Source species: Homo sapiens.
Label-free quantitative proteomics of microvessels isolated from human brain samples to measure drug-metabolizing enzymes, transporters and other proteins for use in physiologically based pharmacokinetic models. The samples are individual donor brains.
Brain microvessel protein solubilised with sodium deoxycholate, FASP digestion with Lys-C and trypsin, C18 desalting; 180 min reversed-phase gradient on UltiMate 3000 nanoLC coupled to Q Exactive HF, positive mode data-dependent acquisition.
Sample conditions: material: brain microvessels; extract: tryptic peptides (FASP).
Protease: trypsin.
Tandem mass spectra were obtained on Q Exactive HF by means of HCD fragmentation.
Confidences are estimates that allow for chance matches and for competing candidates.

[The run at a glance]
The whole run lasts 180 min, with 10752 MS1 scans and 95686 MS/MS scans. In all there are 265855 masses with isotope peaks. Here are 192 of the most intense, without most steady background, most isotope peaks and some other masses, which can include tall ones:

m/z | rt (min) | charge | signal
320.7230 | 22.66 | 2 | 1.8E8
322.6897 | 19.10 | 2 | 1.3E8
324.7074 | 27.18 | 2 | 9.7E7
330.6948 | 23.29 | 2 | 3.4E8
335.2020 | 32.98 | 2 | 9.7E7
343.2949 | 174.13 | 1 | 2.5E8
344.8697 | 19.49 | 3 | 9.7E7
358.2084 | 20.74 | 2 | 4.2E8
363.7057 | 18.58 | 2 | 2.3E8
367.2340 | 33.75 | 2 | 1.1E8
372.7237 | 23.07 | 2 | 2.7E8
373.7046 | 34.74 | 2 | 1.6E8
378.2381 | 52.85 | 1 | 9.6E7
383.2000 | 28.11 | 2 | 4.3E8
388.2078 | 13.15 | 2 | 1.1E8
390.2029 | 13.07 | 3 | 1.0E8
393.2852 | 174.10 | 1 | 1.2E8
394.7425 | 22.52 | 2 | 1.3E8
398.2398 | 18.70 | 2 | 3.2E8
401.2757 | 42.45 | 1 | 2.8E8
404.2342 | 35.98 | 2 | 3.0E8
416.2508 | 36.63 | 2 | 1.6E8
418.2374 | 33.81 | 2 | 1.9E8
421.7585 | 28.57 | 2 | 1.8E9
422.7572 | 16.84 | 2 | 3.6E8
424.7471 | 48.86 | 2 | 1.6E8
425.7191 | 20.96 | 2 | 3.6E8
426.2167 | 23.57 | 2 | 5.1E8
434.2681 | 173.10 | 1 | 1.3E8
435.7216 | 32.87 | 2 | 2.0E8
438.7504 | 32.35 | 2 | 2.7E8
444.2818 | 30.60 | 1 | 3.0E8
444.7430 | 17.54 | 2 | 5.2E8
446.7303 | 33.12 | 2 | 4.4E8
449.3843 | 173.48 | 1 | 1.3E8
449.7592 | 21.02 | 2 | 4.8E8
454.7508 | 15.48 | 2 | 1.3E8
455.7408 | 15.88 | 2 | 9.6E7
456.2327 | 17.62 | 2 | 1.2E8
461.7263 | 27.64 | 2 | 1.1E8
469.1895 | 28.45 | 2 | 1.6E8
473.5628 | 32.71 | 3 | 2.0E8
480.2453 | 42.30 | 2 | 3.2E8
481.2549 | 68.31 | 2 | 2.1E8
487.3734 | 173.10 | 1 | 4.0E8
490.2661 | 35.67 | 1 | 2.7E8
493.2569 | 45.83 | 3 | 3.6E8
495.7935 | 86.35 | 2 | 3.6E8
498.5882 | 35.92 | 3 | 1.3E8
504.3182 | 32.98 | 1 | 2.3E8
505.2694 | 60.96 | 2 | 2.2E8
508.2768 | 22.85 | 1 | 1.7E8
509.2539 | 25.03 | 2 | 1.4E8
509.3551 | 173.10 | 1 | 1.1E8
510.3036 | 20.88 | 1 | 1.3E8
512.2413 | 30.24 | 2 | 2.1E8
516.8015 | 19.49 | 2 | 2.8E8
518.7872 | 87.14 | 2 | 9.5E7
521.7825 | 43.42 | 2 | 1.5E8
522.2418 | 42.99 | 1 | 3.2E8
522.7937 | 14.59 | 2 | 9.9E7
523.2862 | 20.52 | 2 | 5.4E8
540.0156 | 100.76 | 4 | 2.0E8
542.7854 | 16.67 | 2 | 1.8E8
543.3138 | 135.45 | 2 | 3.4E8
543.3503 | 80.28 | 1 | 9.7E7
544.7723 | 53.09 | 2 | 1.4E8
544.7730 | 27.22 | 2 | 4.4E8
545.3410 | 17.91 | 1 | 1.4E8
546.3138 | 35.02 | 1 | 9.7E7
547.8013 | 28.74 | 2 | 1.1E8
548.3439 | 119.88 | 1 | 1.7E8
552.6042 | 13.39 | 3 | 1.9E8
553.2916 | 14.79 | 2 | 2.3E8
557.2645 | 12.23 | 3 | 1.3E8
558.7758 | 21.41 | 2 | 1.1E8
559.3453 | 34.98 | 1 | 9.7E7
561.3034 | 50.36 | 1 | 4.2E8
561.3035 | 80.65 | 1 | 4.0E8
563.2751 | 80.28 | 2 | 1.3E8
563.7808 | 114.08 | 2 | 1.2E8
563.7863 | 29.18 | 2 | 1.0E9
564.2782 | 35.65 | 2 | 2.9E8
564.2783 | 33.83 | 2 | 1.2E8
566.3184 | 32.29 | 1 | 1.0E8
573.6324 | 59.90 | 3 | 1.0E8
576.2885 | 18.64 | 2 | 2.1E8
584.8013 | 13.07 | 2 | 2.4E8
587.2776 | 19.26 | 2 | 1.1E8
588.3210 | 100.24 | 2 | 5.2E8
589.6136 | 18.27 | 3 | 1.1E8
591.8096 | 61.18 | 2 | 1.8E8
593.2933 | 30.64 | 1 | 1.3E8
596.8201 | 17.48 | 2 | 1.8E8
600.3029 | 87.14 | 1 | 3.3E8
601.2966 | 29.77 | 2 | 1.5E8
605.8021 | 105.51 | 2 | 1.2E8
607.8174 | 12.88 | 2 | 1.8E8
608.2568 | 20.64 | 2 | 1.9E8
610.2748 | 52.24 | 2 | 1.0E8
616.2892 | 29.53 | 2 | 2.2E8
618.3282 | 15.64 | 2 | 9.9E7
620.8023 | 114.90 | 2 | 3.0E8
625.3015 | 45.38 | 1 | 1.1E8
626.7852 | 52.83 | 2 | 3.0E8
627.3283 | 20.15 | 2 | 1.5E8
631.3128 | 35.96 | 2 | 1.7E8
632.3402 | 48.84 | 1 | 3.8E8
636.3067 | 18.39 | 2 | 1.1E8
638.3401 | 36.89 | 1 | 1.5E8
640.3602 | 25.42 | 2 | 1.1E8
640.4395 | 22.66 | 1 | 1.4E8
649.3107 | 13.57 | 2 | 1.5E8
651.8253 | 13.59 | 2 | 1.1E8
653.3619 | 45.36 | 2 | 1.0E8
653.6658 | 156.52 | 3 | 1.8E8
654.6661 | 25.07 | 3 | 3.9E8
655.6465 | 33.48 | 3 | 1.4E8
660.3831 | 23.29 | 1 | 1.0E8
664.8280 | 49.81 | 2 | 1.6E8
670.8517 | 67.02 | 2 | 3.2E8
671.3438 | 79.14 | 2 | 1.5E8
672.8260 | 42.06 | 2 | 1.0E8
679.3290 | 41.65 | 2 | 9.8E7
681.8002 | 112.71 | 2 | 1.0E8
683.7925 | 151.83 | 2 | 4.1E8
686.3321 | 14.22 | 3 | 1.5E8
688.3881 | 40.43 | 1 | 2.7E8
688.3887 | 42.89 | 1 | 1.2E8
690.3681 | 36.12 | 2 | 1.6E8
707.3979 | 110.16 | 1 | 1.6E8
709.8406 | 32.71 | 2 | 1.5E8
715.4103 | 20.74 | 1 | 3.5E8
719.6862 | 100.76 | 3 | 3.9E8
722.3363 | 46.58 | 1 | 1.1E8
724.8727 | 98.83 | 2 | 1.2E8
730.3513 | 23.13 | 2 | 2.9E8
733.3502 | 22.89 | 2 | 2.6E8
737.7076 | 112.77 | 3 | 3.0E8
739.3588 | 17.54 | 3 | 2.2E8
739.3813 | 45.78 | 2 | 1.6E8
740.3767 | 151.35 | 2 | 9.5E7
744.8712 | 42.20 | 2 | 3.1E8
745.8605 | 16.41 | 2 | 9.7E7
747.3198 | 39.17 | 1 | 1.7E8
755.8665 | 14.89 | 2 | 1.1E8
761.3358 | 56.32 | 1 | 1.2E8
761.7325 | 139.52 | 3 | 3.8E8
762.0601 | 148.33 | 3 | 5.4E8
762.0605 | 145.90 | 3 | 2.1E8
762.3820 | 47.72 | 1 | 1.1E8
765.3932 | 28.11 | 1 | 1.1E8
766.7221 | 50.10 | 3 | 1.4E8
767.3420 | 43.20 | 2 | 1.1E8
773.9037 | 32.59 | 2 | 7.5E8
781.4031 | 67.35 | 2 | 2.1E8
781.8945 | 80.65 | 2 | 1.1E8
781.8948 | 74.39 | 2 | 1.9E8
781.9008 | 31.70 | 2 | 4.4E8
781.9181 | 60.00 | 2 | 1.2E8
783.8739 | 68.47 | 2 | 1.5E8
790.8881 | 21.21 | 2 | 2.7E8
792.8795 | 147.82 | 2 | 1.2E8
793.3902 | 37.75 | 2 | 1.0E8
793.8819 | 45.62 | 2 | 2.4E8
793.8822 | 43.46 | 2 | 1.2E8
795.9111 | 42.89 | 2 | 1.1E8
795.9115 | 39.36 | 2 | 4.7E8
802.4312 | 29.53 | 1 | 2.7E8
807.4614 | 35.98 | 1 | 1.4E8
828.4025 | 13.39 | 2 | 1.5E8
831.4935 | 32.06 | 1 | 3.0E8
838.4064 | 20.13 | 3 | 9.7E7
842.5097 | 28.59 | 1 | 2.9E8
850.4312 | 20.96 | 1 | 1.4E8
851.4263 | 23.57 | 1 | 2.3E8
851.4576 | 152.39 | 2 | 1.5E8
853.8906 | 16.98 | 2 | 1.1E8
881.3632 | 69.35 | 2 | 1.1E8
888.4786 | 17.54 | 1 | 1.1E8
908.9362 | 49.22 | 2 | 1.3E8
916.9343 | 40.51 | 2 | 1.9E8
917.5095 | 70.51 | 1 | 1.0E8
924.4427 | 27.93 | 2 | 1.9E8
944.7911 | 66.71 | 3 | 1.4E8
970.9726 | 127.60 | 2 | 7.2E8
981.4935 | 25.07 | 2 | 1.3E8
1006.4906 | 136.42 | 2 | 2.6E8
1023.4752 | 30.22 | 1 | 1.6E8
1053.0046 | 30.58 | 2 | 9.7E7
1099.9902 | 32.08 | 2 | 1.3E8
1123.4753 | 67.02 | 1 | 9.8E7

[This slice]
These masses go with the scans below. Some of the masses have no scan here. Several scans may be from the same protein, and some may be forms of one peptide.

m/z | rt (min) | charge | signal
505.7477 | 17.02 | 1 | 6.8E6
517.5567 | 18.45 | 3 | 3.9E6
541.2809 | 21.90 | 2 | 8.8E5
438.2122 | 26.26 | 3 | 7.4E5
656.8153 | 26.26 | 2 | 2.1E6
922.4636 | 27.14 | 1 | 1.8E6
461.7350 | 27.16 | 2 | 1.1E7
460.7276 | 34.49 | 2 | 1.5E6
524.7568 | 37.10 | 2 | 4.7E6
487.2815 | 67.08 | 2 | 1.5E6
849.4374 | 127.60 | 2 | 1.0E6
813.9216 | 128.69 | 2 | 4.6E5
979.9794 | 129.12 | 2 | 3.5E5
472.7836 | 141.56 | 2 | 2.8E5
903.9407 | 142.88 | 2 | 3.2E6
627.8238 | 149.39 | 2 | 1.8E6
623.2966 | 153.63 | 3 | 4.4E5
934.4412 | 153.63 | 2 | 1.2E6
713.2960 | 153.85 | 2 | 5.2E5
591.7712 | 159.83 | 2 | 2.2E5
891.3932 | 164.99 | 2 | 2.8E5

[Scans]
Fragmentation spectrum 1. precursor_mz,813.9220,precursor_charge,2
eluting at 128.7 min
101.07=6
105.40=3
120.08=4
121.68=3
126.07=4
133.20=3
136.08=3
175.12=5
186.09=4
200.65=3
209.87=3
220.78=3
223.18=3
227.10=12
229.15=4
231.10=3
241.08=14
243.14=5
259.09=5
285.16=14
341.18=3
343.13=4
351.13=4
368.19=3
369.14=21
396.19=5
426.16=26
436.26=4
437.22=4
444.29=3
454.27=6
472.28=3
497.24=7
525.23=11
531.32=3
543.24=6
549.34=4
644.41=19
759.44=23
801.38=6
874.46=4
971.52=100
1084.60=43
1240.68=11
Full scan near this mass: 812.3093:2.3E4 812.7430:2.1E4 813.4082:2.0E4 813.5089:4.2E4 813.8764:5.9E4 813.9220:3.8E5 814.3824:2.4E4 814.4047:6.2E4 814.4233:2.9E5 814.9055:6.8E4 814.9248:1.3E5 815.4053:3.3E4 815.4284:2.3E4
Proposed peptides:
* EEQGVLPDDLSGVIR, 99%
Fragment annotation:
* 175.12 = y1
* 444.29 = y4
* 531.32 = y5
* 644.41 = y6
* 759.44 = y7
* 874.46 = y8
* 971.52 = y9
* 1084.60 = y10
* 1240.68 = y12
* 259.09 = b2
* 543.24 = b5
* 241.08 = b2-H2O
* 369.14 = b3-H2O
* 426.16 = b4-H2O
* 525.23 = b5-H2O
* 231.10 = a2
* 186.09 = int(QG)
* 285.16 = int(QGV)
* 101.07 = imm Q

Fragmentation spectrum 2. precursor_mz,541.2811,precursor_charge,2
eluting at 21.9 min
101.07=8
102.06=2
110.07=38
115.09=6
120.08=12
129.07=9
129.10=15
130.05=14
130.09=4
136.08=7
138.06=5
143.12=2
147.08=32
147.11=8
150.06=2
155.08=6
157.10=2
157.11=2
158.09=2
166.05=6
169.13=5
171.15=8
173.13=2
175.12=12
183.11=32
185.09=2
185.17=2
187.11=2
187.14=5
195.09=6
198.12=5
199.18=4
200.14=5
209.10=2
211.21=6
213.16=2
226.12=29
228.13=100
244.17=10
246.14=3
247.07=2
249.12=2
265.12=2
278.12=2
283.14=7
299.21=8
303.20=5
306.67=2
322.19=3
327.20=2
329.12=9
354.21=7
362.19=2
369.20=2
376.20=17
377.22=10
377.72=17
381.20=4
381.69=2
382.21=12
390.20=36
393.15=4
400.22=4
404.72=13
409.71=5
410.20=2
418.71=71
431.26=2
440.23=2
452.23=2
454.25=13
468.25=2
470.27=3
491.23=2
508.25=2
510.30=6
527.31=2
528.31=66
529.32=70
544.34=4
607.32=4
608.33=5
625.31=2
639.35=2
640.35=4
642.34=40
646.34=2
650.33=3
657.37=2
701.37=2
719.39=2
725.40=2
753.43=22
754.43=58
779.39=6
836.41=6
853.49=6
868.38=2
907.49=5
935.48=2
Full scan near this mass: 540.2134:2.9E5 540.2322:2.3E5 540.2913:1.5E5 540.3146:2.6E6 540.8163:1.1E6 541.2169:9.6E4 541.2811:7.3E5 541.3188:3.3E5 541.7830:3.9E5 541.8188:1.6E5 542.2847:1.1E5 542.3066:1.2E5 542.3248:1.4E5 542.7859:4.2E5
Proposed peptides:
* RLWADHGVQ, 95%
Fragment annotation:
* 147.08 = y1
* 246.14 = y2
* 440.23 = y4
* 527.31 = b4
* 642.34 = b5
* 779.39 = b6
* 390.20 = b6 2+
* 836.41 = b7
* 418.71 = b7 2+
* 935.48 = b8
* 468.25 = b8 2+
* 129.07 = y1-H2O
* 130.05 = y1-NH3
* 228.13 = y2-H2O
* 625.31 = b5-NH3
* 381.20 = b6-H2O 2+
* 381.69 = b6-NH3 2+
* 409.71 = b7-H2O 2+
* 410.20 = b7-NH3 2+
* 907.49 = a8
* 101.07 = imm Q
* 110.07 = imm H

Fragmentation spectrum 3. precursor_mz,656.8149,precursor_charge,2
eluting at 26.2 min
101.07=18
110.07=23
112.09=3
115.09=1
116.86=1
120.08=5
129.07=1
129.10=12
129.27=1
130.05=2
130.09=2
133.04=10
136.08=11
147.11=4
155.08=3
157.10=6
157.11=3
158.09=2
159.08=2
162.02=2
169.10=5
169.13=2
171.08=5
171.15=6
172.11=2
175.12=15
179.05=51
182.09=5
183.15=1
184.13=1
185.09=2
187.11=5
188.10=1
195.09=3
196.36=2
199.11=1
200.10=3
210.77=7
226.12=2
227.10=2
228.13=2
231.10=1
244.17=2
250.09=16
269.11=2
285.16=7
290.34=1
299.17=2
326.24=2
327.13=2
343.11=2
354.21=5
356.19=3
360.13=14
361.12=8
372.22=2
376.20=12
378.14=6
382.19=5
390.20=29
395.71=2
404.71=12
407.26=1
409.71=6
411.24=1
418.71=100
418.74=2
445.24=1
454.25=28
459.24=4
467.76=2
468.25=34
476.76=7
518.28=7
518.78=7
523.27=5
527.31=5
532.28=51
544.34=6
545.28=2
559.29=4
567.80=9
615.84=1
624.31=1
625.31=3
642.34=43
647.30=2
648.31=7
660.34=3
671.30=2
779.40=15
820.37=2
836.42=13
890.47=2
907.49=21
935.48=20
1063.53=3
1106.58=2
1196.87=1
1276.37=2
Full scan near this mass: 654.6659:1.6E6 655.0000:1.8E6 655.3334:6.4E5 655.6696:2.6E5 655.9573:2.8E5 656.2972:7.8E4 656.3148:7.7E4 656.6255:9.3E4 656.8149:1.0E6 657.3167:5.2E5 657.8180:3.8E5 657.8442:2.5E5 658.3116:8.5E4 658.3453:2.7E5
Relative to scan 2, the neutral mass is about 231.07 Da heavier. The peaks in common include that scan's b4, b5, b6, b6 2+, b7, b7 2+, b8 and b8 2+. Moved by the same mass: scan 2's y1 to 378.14 (y3 here), y4 to 671.30 (y6 here).
Proposed peptides:
* RLWADHGVQAC(cam), 99%
Fragment annotation:
* 179.05 = y1
* 250.09 = y2
* 378.14 = y3
* 671.30 = y6
* 527.31 = b4
* 642.34 = b5
* 779.40 = b6
* 390.20 = b6 2+
* 836.42 = b7
* 418.71 = b7 2+
* 935.48 = b8
* 468.25 = b8 2+
* 532.28 = b9 2+
* 567.80 = b10 2+
* 360.13 = y3-H2O
* 361.12 = y3-NH3
* 625.31 = b5-NH3
* 409.71 = b7-H2O 2+
* 459.24 = b8-H2O 2+
* 523.27 = b9-H2O 2+
* 907.49 = a8
* 648.31 = precursor-NH3 2+
* 129.10 = int(GV-CO)
* 157.10 = int(GV)
* 172.11 = int(QA-CO)
* 195.09 = int(HG)
* 200.10 = int(QA)
* 228.13 = int(VQ)
* 285.16 = int(GVQ)
* 299.17 = int(VQA)
* 356.19 = int(GVQA)
* 101.07 = imm Q
* 110.07 = imm H
* 112.09 = imm R-NH3
* 133.04 = imm C(cam)

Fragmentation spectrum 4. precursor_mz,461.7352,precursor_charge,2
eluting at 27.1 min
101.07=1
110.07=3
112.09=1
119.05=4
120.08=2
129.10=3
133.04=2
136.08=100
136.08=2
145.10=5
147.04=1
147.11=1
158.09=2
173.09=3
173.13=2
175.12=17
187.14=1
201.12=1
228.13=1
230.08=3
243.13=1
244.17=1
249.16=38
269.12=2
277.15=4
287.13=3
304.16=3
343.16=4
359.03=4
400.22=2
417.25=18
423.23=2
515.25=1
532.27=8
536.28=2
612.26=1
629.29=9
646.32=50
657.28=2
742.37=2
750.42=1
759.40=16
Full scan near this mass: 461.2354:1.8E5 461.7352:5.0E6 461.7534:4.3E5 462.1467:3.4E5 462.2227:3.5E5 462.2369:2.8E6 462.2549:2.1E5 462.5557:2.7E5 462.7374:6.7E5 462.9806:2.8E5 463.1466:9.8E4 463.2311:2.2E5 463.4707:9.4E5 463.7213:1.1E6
Proposed peptides:
* YLNDLER, 99%
Fragment annotation:
* 175.12 = y1
* 304.16 = y2
* 417.25 = y3
* 532.27 = y4
* 646.32 = y5
* 759.40 = y6
* 277.15 = b2
* 158.09 = y1-NH3
* 287.13 = y2-NH3
* 400.22 = y3-NH3
* 515.25 = y4-NH3
* 629.29 = y5-NH3
* 742.37 = y6-NH3
* 249.16 = a2
* 228.13 = int(LN)
* 230.08 = int(ND)
* 243.13 = int(LE)
* 343.16 = int(LND)
* 112.09 = imm R-NH3
* 136.08 = imm Y

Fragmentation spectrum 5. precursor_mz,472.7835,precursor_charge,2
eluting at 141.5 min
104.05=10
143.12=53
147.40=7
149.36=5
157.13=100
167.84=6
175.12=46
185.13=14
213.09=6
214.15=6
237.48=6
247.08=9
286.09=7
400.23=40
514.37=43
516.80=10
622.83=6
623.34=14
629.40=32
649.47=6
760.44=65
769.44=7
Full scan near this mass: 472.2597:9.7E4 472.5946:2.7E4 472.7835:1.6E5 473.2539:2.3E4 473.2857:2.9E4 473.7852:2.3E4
Proposed peptides:
* AIMDLLLR, 90%
* ALMDLLLR, 5%
These differ only by I and L, which have the same mass.
Fragment annotation for the leading candidate:
* 175.12 = y1
* 514.37 = y4
* 629.40 = y5
* 760.44 = y6
* 185.13 = b2
* 157.13 = a2
* 247.08 = int(MD)
* 104.05 = imm M

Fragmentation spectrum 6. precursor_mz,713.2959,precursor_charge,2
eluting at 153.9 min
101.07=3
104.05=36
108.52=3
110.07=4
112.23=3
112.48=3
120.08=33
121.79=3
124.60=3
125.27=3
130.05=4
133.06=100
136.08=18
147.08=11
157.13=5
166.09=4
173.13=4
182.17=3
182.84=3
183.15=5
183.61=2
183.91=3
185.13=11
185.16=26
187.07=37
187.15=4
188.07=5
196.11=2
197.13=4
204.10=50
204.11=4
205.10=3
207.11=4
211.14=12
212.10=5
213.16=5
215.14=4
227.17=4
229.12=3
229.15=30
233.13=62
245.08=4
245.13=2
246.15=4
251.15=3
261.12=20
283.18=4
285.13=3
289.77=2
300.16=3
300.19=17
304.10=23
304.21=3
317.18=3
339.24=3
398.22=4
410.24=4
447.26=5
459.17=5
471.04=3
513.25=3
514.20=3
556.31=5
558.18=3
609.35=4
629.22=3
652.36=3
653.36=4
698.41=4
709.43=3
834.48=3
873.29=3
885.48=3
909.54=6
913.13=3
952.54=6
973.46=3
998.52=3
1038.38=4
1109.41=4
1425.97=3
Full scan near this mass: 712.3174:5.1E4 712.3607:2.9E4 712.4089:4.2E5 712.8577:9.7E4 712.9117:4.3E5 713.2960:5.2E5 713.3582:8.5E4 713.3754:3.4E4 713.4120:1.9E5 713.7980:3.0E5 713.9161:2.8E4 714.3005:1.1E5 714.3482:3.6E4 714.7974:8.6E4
Proposed peptides:
* DGMLDDDEFALAN, 80%
* anything else, 20%
Fragment annotation:
* 133.06 = y1
* 204.10 = y2
* 317.18 = y3
* 304.10 = b3
* 1038.38 = b9
* 1109.41 = b10
* 187.07 = y2-NH3
* 300.16 = y3-NH3
* 514.20 = b5-H2O
* 629.22 = b6-H2O
* 873.29 = b8-H2O
* 157.13 = int(AL-CO)
* 185.13 = int(AL)
* 229.12 = int(LD)
* 245.08 = int(DE)
* 245.13 = int(ML)
* 459.17 = int(LDDD)
* 104.05 = imm M
* 120.08 = imm F

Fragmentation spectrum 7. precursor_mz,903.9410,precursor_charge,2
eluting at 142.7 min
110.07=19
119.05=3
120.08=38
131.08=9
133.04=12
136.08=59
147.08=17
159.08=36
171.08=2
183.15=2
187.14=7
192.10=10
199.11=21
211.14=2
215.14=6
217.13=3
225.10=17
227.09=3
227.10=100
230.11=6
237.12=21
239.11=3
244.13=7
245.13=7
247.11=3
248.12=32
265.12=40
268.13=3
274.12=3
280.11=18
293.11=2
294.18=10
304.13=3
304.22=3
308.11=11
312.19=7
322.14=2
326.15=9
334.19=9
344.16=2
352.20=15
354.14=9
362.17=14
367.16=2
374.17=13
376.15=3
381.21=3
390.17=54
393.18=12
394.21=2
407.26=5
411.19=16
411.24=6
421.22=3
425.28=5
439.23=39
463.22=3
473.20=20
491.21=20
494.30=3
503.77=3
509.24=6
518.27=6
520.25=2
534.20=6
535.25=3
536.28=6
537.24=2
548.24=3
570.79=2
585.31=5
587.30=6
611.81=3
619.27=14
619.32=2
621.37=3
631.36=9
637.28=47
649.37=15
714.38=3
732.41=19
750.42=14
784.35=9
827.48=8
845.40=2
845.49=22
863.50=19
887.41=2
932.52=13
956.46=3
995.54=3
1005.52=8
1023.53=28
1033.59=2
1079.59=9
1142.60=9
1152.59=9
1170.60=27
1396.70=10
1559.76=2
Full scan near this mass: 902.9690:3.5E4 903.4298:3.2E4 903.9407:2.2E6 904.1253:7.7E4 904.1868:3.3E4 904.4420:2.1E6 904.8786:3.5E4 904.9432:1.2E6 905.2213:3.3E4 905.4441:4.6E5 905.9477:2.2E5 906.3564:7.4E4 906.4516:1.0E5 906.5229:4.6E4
Proposed peptides:
* ITHSPLTIC(cam)FPEYTGA, 99%
Fragment annotation:
* 147.08 = y2
* 248.12 = y3
* 411.19 = y4
* 637.28 = y6
* 784.35 = y7
* 215.14 = b2
* 352.20 = b3
* 439.23 = b4
* 536.28 = b5
* 649.37 = b6
* 750.42 = b7
* 863.50 = b8
* 1023.53 = b9
* 1170.60 = b10
* 1396.70 = b12
* 1559.76 = b13
* 230.11 = y3-H2O
* 393.18 = y4-H2O
* 619.27 = y6-H2O
* 334.19 = b3-H2O
* 421.22 = b4-H2O
* 518.27 = b5-H2O
* 631.36 = b6-H2O
* 732.41 = b7-H2O
* 845.49 = b8-H2O
* 1005.52 = b9-H2O
* 1152.59 = b10-H2O
* 187.14 = a2
* 411.24 = a4
* 621.37 = a6
* 995.54 = a9
* 1142.60 = a10
* 131.08 = int(TG-CO)
* 159.08 = int(TG)
* 183.15 = int(PL-CO)
* 199.11 = int(PE-CO)
* 211.14 = int(PL)
* 217.13 = int(FP-CO)
* 225.10 = int(HS)
* 227.10 = int(PE)
* 237.12 = int(YT-CO)
* 239.11 = int(TH)
* 245.13 = int(FP)
* 247.11 = int(YT-H2O)
* 265.12 = int(YT)
* 274.12 = int(IC(cam))
* 280.11 = int(C(cam)F-CO)
* 293.11 = int(EY)
* 294.18 = int(PLT-H2O)
* 304.13 = int(YTG-H2O)
* 308.11 = int(C(cam)F)
* 312.19 = int(PLT)
* 322.14 = int(YTG)
* 326.15 = int(THS)
* 374.17 = int(FPE)
* 390.17 = int(PEY)
* 425.28 = int(PLTI)
* 491.21 = int(PEYT)
* 534.20 = int(C(cam)FPE)
* 537.24 = int(FPEY)
* 548.24 = int(PEYTG)
* 585.31 = int(PLTIC(cam))
* 110.07 = imm H
* 120.08 = imm F
* 133.04 = imm C(cam)
* 136.08 = imm Y

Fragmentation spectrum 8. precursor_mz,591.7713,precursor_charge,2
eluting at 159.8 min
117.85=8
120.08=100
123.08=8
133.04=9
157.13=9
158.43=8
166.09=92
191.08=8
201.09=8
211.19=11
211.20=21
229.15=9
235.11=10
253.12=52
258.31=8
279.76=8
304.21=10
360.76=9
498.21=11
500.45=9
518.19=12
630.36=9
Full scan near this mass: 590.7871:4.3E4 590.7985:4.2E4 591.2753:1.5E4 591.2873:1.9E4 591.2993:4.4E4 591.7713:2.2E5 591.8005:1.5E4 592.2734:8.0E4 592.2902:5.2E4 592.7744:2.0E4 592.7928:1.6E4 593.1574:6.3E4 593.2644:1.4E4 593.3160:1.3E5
Proposed peptides:
* AEC(cam)LEDLVSF, 60%
* anything else, 40%
Fragment annotation:
* 166.09 = y1
* 253.12 = y2
* 201.09 = b2
* 235.11 = y2-H2O
* 518.19 = int(C(cam)LED)
* 120.08 = imm F
* 133.04 = imm C(cam)

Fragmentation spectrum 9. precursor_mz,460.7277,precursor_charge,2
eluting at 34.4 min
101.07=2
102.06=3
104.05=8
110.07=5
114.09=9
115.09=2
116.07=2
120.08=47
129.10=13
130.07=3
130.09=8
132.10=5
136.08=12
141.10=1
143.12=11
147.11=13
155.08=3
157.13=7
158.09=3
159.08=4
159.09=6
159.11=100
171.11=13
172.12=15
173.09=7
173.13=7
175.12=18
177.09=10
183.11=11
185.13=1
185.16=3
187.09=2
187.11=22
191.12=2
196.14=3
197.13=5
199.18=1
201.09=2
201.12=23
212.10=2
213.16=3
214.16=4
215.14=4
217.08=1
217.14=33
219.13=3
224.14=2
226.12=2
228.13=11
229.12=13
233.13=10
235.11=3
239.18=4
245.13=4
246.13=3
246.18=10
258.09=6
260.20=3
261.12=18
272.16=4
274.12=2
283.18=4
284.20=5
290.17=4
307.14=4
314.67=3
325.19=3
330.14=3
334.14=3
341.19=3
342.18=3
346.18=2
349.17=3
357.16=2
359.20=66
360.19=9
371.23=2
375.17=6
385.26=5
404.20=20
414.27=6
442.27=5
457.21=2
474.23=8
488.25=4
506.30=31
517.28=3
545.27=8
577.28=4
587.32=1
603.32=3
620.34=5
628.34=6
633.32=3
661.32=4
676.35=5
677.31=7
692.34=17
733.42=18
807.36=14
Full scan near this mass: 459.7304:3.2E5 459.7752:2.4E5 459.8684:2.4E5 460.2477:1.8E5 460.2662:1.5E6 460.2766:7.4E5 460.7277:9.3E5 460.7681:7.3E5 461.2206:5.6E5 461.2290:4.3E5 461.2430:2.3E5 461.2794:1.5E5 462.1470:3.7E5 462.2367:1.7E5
Proposed peptides:
* IDFADPSR, 99%
Fragment annotation:
* 175.12 = y1
* 359.20 = y3
* 474.23 = y4
* 545.27 = y5
* 692.34 = y6
* 807.36 = y7
* 229.12 = b2
* 158.09 = y1-NH3
* 341.19 = y3-H2O
* 342.18 = y3-NH3
* 457.21 = y4-NH3
* 201.12 = a2
* 334.14 = int(DFA)
* 120.08 = imm F

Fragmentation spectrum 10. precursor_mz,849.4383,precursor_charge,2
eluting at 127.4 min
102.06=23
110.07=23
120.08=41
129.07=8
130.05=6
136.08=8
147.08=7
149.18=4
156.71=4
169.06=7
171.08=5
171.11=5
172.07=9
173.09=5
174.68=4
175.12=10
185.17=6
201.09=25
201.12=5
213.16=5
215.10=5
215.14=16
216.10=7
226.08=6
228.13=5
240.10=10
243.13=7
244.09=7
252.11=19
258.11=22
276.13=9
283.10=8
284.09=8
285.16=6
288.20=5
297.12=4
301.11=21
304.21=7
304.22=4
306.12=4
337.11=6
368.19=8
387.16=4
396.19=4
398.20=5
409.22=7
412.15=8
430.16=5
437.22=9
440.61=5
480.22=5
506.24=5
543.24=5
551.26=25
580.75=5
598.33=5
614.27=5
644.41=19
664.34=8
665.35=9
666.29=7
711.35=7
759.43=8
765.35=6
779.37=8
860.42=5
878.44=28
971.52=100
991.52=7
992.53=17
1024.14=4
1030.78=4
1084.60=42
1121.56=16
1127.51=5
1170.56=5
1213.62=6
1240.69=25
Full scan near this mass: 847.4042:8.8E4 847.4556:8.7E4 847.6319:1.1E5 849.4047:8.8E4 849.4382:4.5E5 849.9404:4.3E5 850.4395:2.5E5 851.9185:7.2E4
Against scan 1, the neutral mass is about 71.03 Da heavier. Shared peaks include that scan's y1, y6, y7, y9, y10 and y12. Moved by the same mass: that scan's b5 to 614.27 (b6 here).
Proposed peptides:
* AEEQGVLPDDLSGVIR, 99%
Fragment annotation:
* 175.12 = y1
* 288.20 = y2
* 644.41 = y6
* 759.43 = y7
* 971.52 = y9
* 1084.60 = y10
* 1240.69 = y12
* 201.09 = b2
* 614.27 = b6
* 173.09 = a2
* 285.16 = int(QGV)
* 102.06 = imm E

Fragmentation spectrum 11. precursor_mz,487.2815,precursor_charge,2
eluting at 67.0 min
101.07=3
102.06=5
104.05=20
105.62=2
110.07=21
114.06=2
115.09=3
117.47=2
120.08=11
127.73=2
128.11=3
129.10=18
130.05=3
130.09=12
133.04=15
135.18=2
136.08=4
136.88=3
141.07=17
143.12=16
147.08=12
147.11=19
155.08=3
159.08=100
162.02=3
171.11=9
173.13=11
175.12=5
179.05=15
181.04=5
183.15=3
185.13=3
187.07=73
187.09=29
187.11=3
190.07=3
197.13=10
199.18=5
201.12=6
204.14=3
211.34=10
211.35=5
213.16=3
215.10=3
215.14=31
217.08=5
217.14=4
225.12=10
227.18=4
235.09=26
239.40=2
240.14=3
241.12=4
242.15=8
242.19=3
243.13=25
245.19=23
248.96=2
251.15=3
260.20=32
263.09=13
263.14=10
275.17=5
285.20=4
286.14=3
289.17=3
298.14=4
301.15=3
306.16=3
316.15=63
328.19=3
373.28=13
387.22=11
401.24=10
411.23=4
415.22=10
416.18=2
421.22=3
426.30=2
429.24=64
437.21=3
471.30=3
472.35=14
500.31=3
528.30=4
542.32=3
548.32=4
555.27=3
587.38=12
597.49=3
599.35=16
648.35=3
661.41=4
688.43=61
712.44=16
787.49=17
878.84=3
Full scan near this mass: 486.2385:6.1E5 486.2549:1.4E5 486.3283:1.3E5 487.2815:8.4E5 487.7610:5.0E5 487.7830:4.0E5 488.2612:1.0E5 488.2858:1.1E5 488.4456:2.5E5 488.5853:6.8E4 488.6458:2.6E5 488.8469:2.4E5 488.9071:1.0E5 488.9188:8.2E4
Proposed peptides:
* DAVTDVIIK, 99%
Fragment annotation:
* 147.11 = y1
* 260.20 = y2
* 373.28 = y3
* 472.35 = y4
* 587.38 = y5
* 688.43 = y6
* 787.49 = y7
* 187.07 = b2
* 286.14 = b3
* 129.10 = y1-H2O
* 130.09 = y1-NH3
* 242.19 = y2-H2O
* 159.08 = a2
* 298.14 = int(VTD-H2O)
* 316.15 = int(VTD)
* 328.19 = int(DVI)
* 415.22 = int(VTDV)

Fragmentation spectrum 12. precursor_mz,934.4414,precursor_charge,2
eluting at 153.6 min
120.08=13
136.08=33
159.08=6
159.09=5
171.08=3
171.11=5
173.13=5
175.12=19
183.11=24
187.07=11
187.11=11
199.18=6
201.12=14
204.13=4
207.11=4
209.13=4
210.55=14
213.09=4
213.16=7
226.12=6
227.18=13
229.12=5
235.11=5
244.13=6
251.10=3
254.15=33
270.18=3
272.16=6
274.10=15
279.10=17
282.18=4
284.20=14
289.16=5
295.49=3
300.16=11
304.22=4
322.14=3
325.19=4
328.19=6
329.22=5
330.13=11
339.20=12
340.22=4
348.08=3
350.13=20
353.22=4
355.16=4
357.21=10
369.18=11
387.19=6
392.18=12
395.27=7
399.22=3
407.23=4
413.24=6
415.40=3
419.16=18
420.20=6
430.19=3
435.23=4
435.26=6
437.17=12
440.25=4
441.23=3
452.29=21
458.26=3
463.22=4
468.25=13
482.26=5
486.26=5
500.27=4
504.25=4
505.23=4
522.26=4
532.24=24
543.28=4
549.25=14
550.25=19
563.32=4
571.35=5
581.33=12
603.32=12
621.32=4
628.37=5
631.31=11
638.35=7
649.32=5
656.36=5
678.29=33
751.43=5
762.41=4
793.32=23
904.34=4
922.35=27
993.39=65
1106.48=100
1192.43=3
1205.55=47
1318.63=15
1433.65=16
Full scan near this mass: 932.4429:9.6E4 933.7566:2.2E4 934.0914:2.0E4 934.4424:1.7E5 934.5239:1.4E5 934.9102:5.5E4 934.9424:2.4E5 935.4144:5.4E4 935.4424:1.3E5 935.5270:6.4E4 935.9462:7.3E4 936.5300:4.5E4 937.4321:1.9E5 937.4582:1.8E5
Proposed peptides:
* LSAYDLVLAEDEEMNR, 99%
Fragment annotation:
* 175.12 = y1
* 289.16 = y2
* 420.20 = y3
* 549.25 = y4
* 678.29 = y5
* 793.32 = y6
* 922.35 = y7
* 993.39 = y8
* 1106.48 = y9
* 1205.55 = y10
* 1318.63 = y11
* 1433.65 = y12
* 201.12 = b2
* 272.16 = b3
* 435.23 = b4
* 550.25 = b5
* 762.41 = b7
* 904.34 = y7-H2O
* 183.11 = b2-H2O
* 254.15 = b3-H2O
* 532.24 = b5-H2O
* 173.13 = a2
* 407.23 = a4
* 522.26 = a5
* 159.08 = int(SA)
* 207.11 = int(AY-CO)
* 213.16 = int(LV)
* 229.12 = int(DL)
* 235.11 = int(AY)
* 251.10 = int(YD-CO)
* 279.10 = int(YD)
* 284.20 = int(VLA)
* 322.14 = int(SAY)
* 328.19 = int(DLV)
* 350.13 = int(AYD)
* 392.18 = int(YDL)
* 413.24 = int(VLAE)
* 437.17 = int(SAYD)
* 463.22 = int(AYDL)
* 136.08 = imm Y

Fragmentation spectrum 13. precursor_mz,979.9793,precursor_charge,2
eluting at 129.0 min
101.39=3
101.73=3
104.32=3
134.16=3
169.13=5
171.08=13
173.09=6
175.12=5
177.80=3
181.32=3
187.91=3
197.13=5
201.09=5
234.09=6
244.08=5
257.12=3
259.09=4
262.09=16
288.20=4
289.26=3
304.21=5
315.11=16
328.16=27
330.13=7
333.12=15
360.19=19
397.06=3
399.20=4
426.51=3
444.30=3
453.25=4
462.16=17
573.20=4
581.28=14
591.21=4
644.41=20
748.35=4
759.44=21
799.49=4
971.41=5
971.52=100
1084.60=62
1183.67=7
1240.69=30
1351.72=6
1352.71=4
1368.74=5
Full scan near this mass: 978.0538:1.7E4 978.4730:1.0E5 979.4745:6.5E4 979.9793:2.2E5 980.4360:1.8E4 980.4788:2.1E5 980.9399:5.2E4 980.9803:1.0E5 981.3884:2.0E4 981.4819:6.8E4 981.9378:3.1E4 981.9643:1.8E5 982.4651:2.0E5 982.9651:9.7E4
Compared with scan 10, the neutral mass is about 261.08 Da heavier. Shared peaks include that scan's y1, y2, y6, y7, y9, y10 and y12. Moved by the same mass: that scan's b2 to 462.16 (b4 here).
Proposed peptides:
* C(cam)TAEEQGVLPDDLSGVIR, 99%
Fragment annotation:
* 175.12 = y1
* 288.20 = y2
* 444.30 = y4
* 644.41 = y6
* 759.44 = y7
* 971.52 = y9
* 1084.60 = y10
* 1183.67 = y11
* 1240.69 = y12
* 1368.74 = y13
* 262.09 = b2
* 333.12 = b3
* 462.16 = b4
* 591.21 = b5
* 1351.72 = y13-NH3
* 244.08 = b2-H2O
* 315.11 = b3-H2O
* 573.20 = b5-H2O
* 971.41 = b9-NH3
* 234.09 = a2
* 173.09 = int(TA)
* 201.09 = int(AE)
* 259.09 = int(EE)
* 330.13 = int(AEE)

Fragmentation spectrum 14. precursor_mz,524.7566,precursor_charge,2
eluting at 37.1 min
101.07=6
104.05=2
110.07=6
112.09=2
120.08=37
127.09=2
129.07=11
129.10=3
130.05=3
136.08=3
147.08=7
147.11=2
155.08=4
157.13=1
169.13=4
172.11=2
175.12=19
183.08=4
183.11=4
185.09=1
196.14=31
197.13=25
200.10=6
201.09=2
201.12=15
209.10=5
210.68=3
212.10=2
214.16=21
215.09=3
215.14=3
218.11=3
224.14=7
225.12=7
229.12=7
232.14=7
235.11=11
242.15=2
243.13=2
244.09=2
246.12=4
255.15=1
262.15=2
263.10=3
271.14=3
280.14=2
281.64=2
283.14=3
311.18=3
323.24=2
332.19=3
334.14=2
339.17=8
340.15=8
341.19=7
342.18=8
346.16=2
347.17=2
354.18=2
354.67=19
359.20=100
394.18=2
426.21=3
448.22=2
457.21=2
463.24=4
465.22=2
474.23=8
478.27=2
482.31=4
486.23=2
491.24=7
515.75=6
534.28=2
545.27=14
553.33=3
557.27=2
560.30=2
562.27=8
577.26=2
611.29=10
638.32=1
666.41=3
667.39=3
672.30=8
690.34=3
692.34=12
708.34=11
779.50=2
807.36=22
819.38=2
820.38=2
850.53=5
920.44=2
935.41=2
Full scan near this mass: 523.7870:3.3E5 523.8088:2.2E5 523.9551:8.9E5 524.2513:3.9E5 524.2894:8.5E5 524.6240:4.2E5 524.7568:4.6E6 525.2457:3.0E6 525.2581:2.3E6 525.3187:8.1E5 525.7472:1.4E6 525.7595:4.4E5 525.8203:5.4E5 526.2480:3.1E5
Against scan 9, the neutral mass is about 128.06 Da heavier. Recurring here: that scan's y1, y3, y4, y5, y6 and y7.
Proposed peptides:
* QIDFADPSR, 99%
Fragment annotation:
* 175.12 = y1
* 262.15 = y2
* 359.20 = y3
* 474.23 = y4
* 545.27 = y5
* 692.34 = y6
* 807.36 = y7
* 920.44 = y8
* 242.15 = b2
* 341.19 = y3-H2O
* 342.18 = y3-NH3
* 457.21 = y4-NH3
* 224.14 = b2-H2O
* 225.12 = b2-NH3
* 339.17 = b3-H2O
* 340.15 = b3-NH3
* 486.23 = b4-H2O
* 557.27 = b5-H2O
* 672.30 = b6-H2O
* 101.07 = a1
* 214.16 = a2
* 515.75 = precursor-H2O 2+
* 185.09 = int(PS)
* 201.12 = int(ID-CO)
* 229.12 = int(ID)
* 235.11 = int(DF-CO)
* 263.10 = int(DF)
* 334.14 = int(DFA)
* 112.09 = imm R-NH3
* 120.08 = imm F

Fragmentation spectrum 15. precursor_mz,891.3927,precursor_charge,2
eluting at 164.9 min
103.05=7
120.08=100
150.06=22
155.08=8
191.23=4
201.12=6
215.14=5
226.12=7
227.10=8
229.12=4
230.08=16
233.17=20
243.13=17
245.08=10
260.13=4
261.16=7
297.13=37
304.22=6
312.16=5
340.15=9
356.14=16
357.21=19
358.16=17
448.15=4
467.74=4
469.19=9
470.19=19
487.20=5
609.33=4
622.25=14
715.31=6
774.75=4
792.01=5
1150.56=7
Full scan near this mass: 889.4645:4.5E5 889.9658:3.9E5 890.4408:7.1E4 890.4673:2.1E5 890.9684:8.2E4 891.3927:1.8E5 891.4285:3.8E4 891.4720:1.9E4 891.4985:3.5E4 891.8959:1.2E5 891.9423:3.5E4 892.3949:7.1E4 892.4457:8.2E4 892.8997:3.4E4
Proposed peptides:
* EDLELDPEENSTLFM, 90%
Fragment annotation:
* 150.06 = y1
* 297.13 = y2
* 245.08 = b2
* 358.16 = b3
* 487.20 = b4
* 715.31 = b6
* 340.15 = b3-H2O
* 469.19 = b4-H2O
* 201.12 = int(DL-CO)
* 215.14 = int(TL)
* 227.10 = int(PE)
* 229.12 = int(DL)
* 233.17 = int(LF-CO)
* 243.13 = int(LE)
* 261.16 = int(LF)
* 356.14 = int(PEE)
* 470.19 = int(PEEN)
* 120.08 = imm F

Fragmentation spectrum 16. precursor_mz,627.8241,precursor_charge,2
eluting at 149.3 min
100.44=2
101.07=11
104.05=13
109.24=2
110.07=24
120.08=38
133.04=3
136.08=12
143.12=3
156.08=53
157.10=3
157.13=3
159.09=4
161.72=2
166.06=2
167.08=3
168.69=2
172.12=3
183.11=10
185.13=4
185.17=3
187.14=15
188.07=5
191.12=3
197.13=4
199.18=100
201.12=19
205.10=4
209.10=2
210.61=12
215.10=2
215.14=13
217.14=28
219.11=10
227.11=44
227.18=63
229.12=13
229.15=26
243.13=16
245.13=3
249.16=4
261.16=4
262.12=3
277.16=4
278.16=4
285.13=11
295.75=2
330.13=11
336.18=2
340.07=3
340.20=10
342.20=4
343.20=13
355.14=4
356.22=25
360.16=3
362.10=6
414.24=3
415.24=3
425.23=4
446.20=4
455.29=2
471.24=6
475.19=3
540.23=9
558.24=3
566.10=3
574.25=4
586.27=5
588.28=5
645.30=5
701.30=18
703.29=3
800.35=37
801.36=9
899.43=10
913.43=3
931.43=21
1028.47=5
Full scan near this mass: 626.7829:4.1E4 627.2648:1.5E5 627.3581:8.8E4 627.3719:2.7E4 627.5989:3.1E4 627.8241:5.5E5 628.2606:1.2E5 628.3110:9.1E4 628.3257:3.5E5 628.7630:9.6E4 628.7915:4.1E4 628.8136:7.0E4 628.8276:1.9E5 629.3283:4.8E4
Proposed peptides:
* LLEVVDDMLAH, 99%
Fragment annotation:
* 156.08 = y1
* 227.11 = y2
* 340.20 = y3
* 471.24 = y4
* 586.27 = y5
* 701.30 = y6
* 899.43 = y8
* 1028.47 = y9
* 227.18 = b2
* 356.22 = b3
* 455.29 = b4
* 209.10 = y2-H2O
* 199.18 = a2
* 157.13 = int(LA-CO)
* 185.13 = int(LA)
* 201.12 = int(EV-CO)
* 215.10 = int(VD)
* 215.14 = int(LE-CO)
* 217.14 = int(ML-CO)
* 229.12 = int(EV)
* 243.13 = int(LE)
* 245.13 = int(ML)
* 330.13 = int(VDD)
* 342.20 = int(LEV)
* 360.16 = int(DML)
* 362.10 = int(DDM)
* 475.19 = int(DDML)
* 104.05 = imm M
* 110.07 = imm H

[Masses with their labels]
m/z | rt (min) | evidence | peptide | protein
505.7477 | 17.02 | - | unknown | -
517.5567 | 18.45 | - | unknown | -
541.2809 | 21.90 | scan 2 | RLWADHGVQ | GNAI2
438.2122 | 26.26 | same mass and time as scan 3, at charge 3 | RLWADHGVQAC(cam) | GNAI2
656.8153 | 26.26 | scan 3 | RLWADHGVQAC(cam) | GNAI2
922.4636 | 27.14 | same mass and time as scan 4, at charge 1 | YLNDLER | GNAI2 (or a close relative)
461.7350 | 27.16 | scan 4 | YLNDLER | GNAI2 (or a close relative)
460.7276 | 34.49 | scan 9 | IDFADPSR | GNAI2
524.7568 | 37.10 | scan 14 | QIDFADPSR | GNAI2
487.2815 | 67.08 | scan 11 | DAVTDVIIK | GNAI2 (or a close relative)
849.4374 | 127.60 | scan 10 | AEEQGVLPDDLSGVIR | GNAI2
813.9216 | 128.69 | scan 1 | EEQGVLPDDLSGVIR | GNAI2
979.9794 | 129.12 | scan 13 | C(cam)TAEEQGVLPDDLSGVIR | GNAI2
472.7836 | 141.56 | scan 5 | AIMDLLLR | PPP6R3 (or a close relative)
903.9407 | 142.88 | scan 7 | ITHSPLTIC(cam)FPEYTGA | GNAI2
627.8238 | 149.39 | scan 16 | LLEVVDDMLAH | EHD3
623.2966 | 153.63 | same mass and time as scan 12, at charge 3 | LSAYDLVLAEDEEMNR | GNAI2
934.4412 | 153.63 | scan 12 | LSAYDLVLAEDEEMNR | GNAI2
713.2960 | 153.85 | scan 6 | DGMLDDDEFALAN (uncertain) | EHD3, if the peptide is right
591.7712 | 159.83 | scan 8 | AEC(cam)LEDLVSF (uncertain) | PPP6R3, if the peptide is right
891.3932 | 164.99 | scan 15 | EDLELDPEENSTLFM | EXOC4

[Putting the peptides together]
- Scans 1, 2, 3, 4, 7, 9, 10, 11, 12, 13 and 14: 11 peptides of Guanine nucleotide-binding protein G(i) subunit alpha-2 (GNAI2, P04899). These scans cover residues 92-100, 112-140, 156-162, 228-243, 279-294 and 338-346 of its 355 residues. 2 of the peptides could also come from a close relative.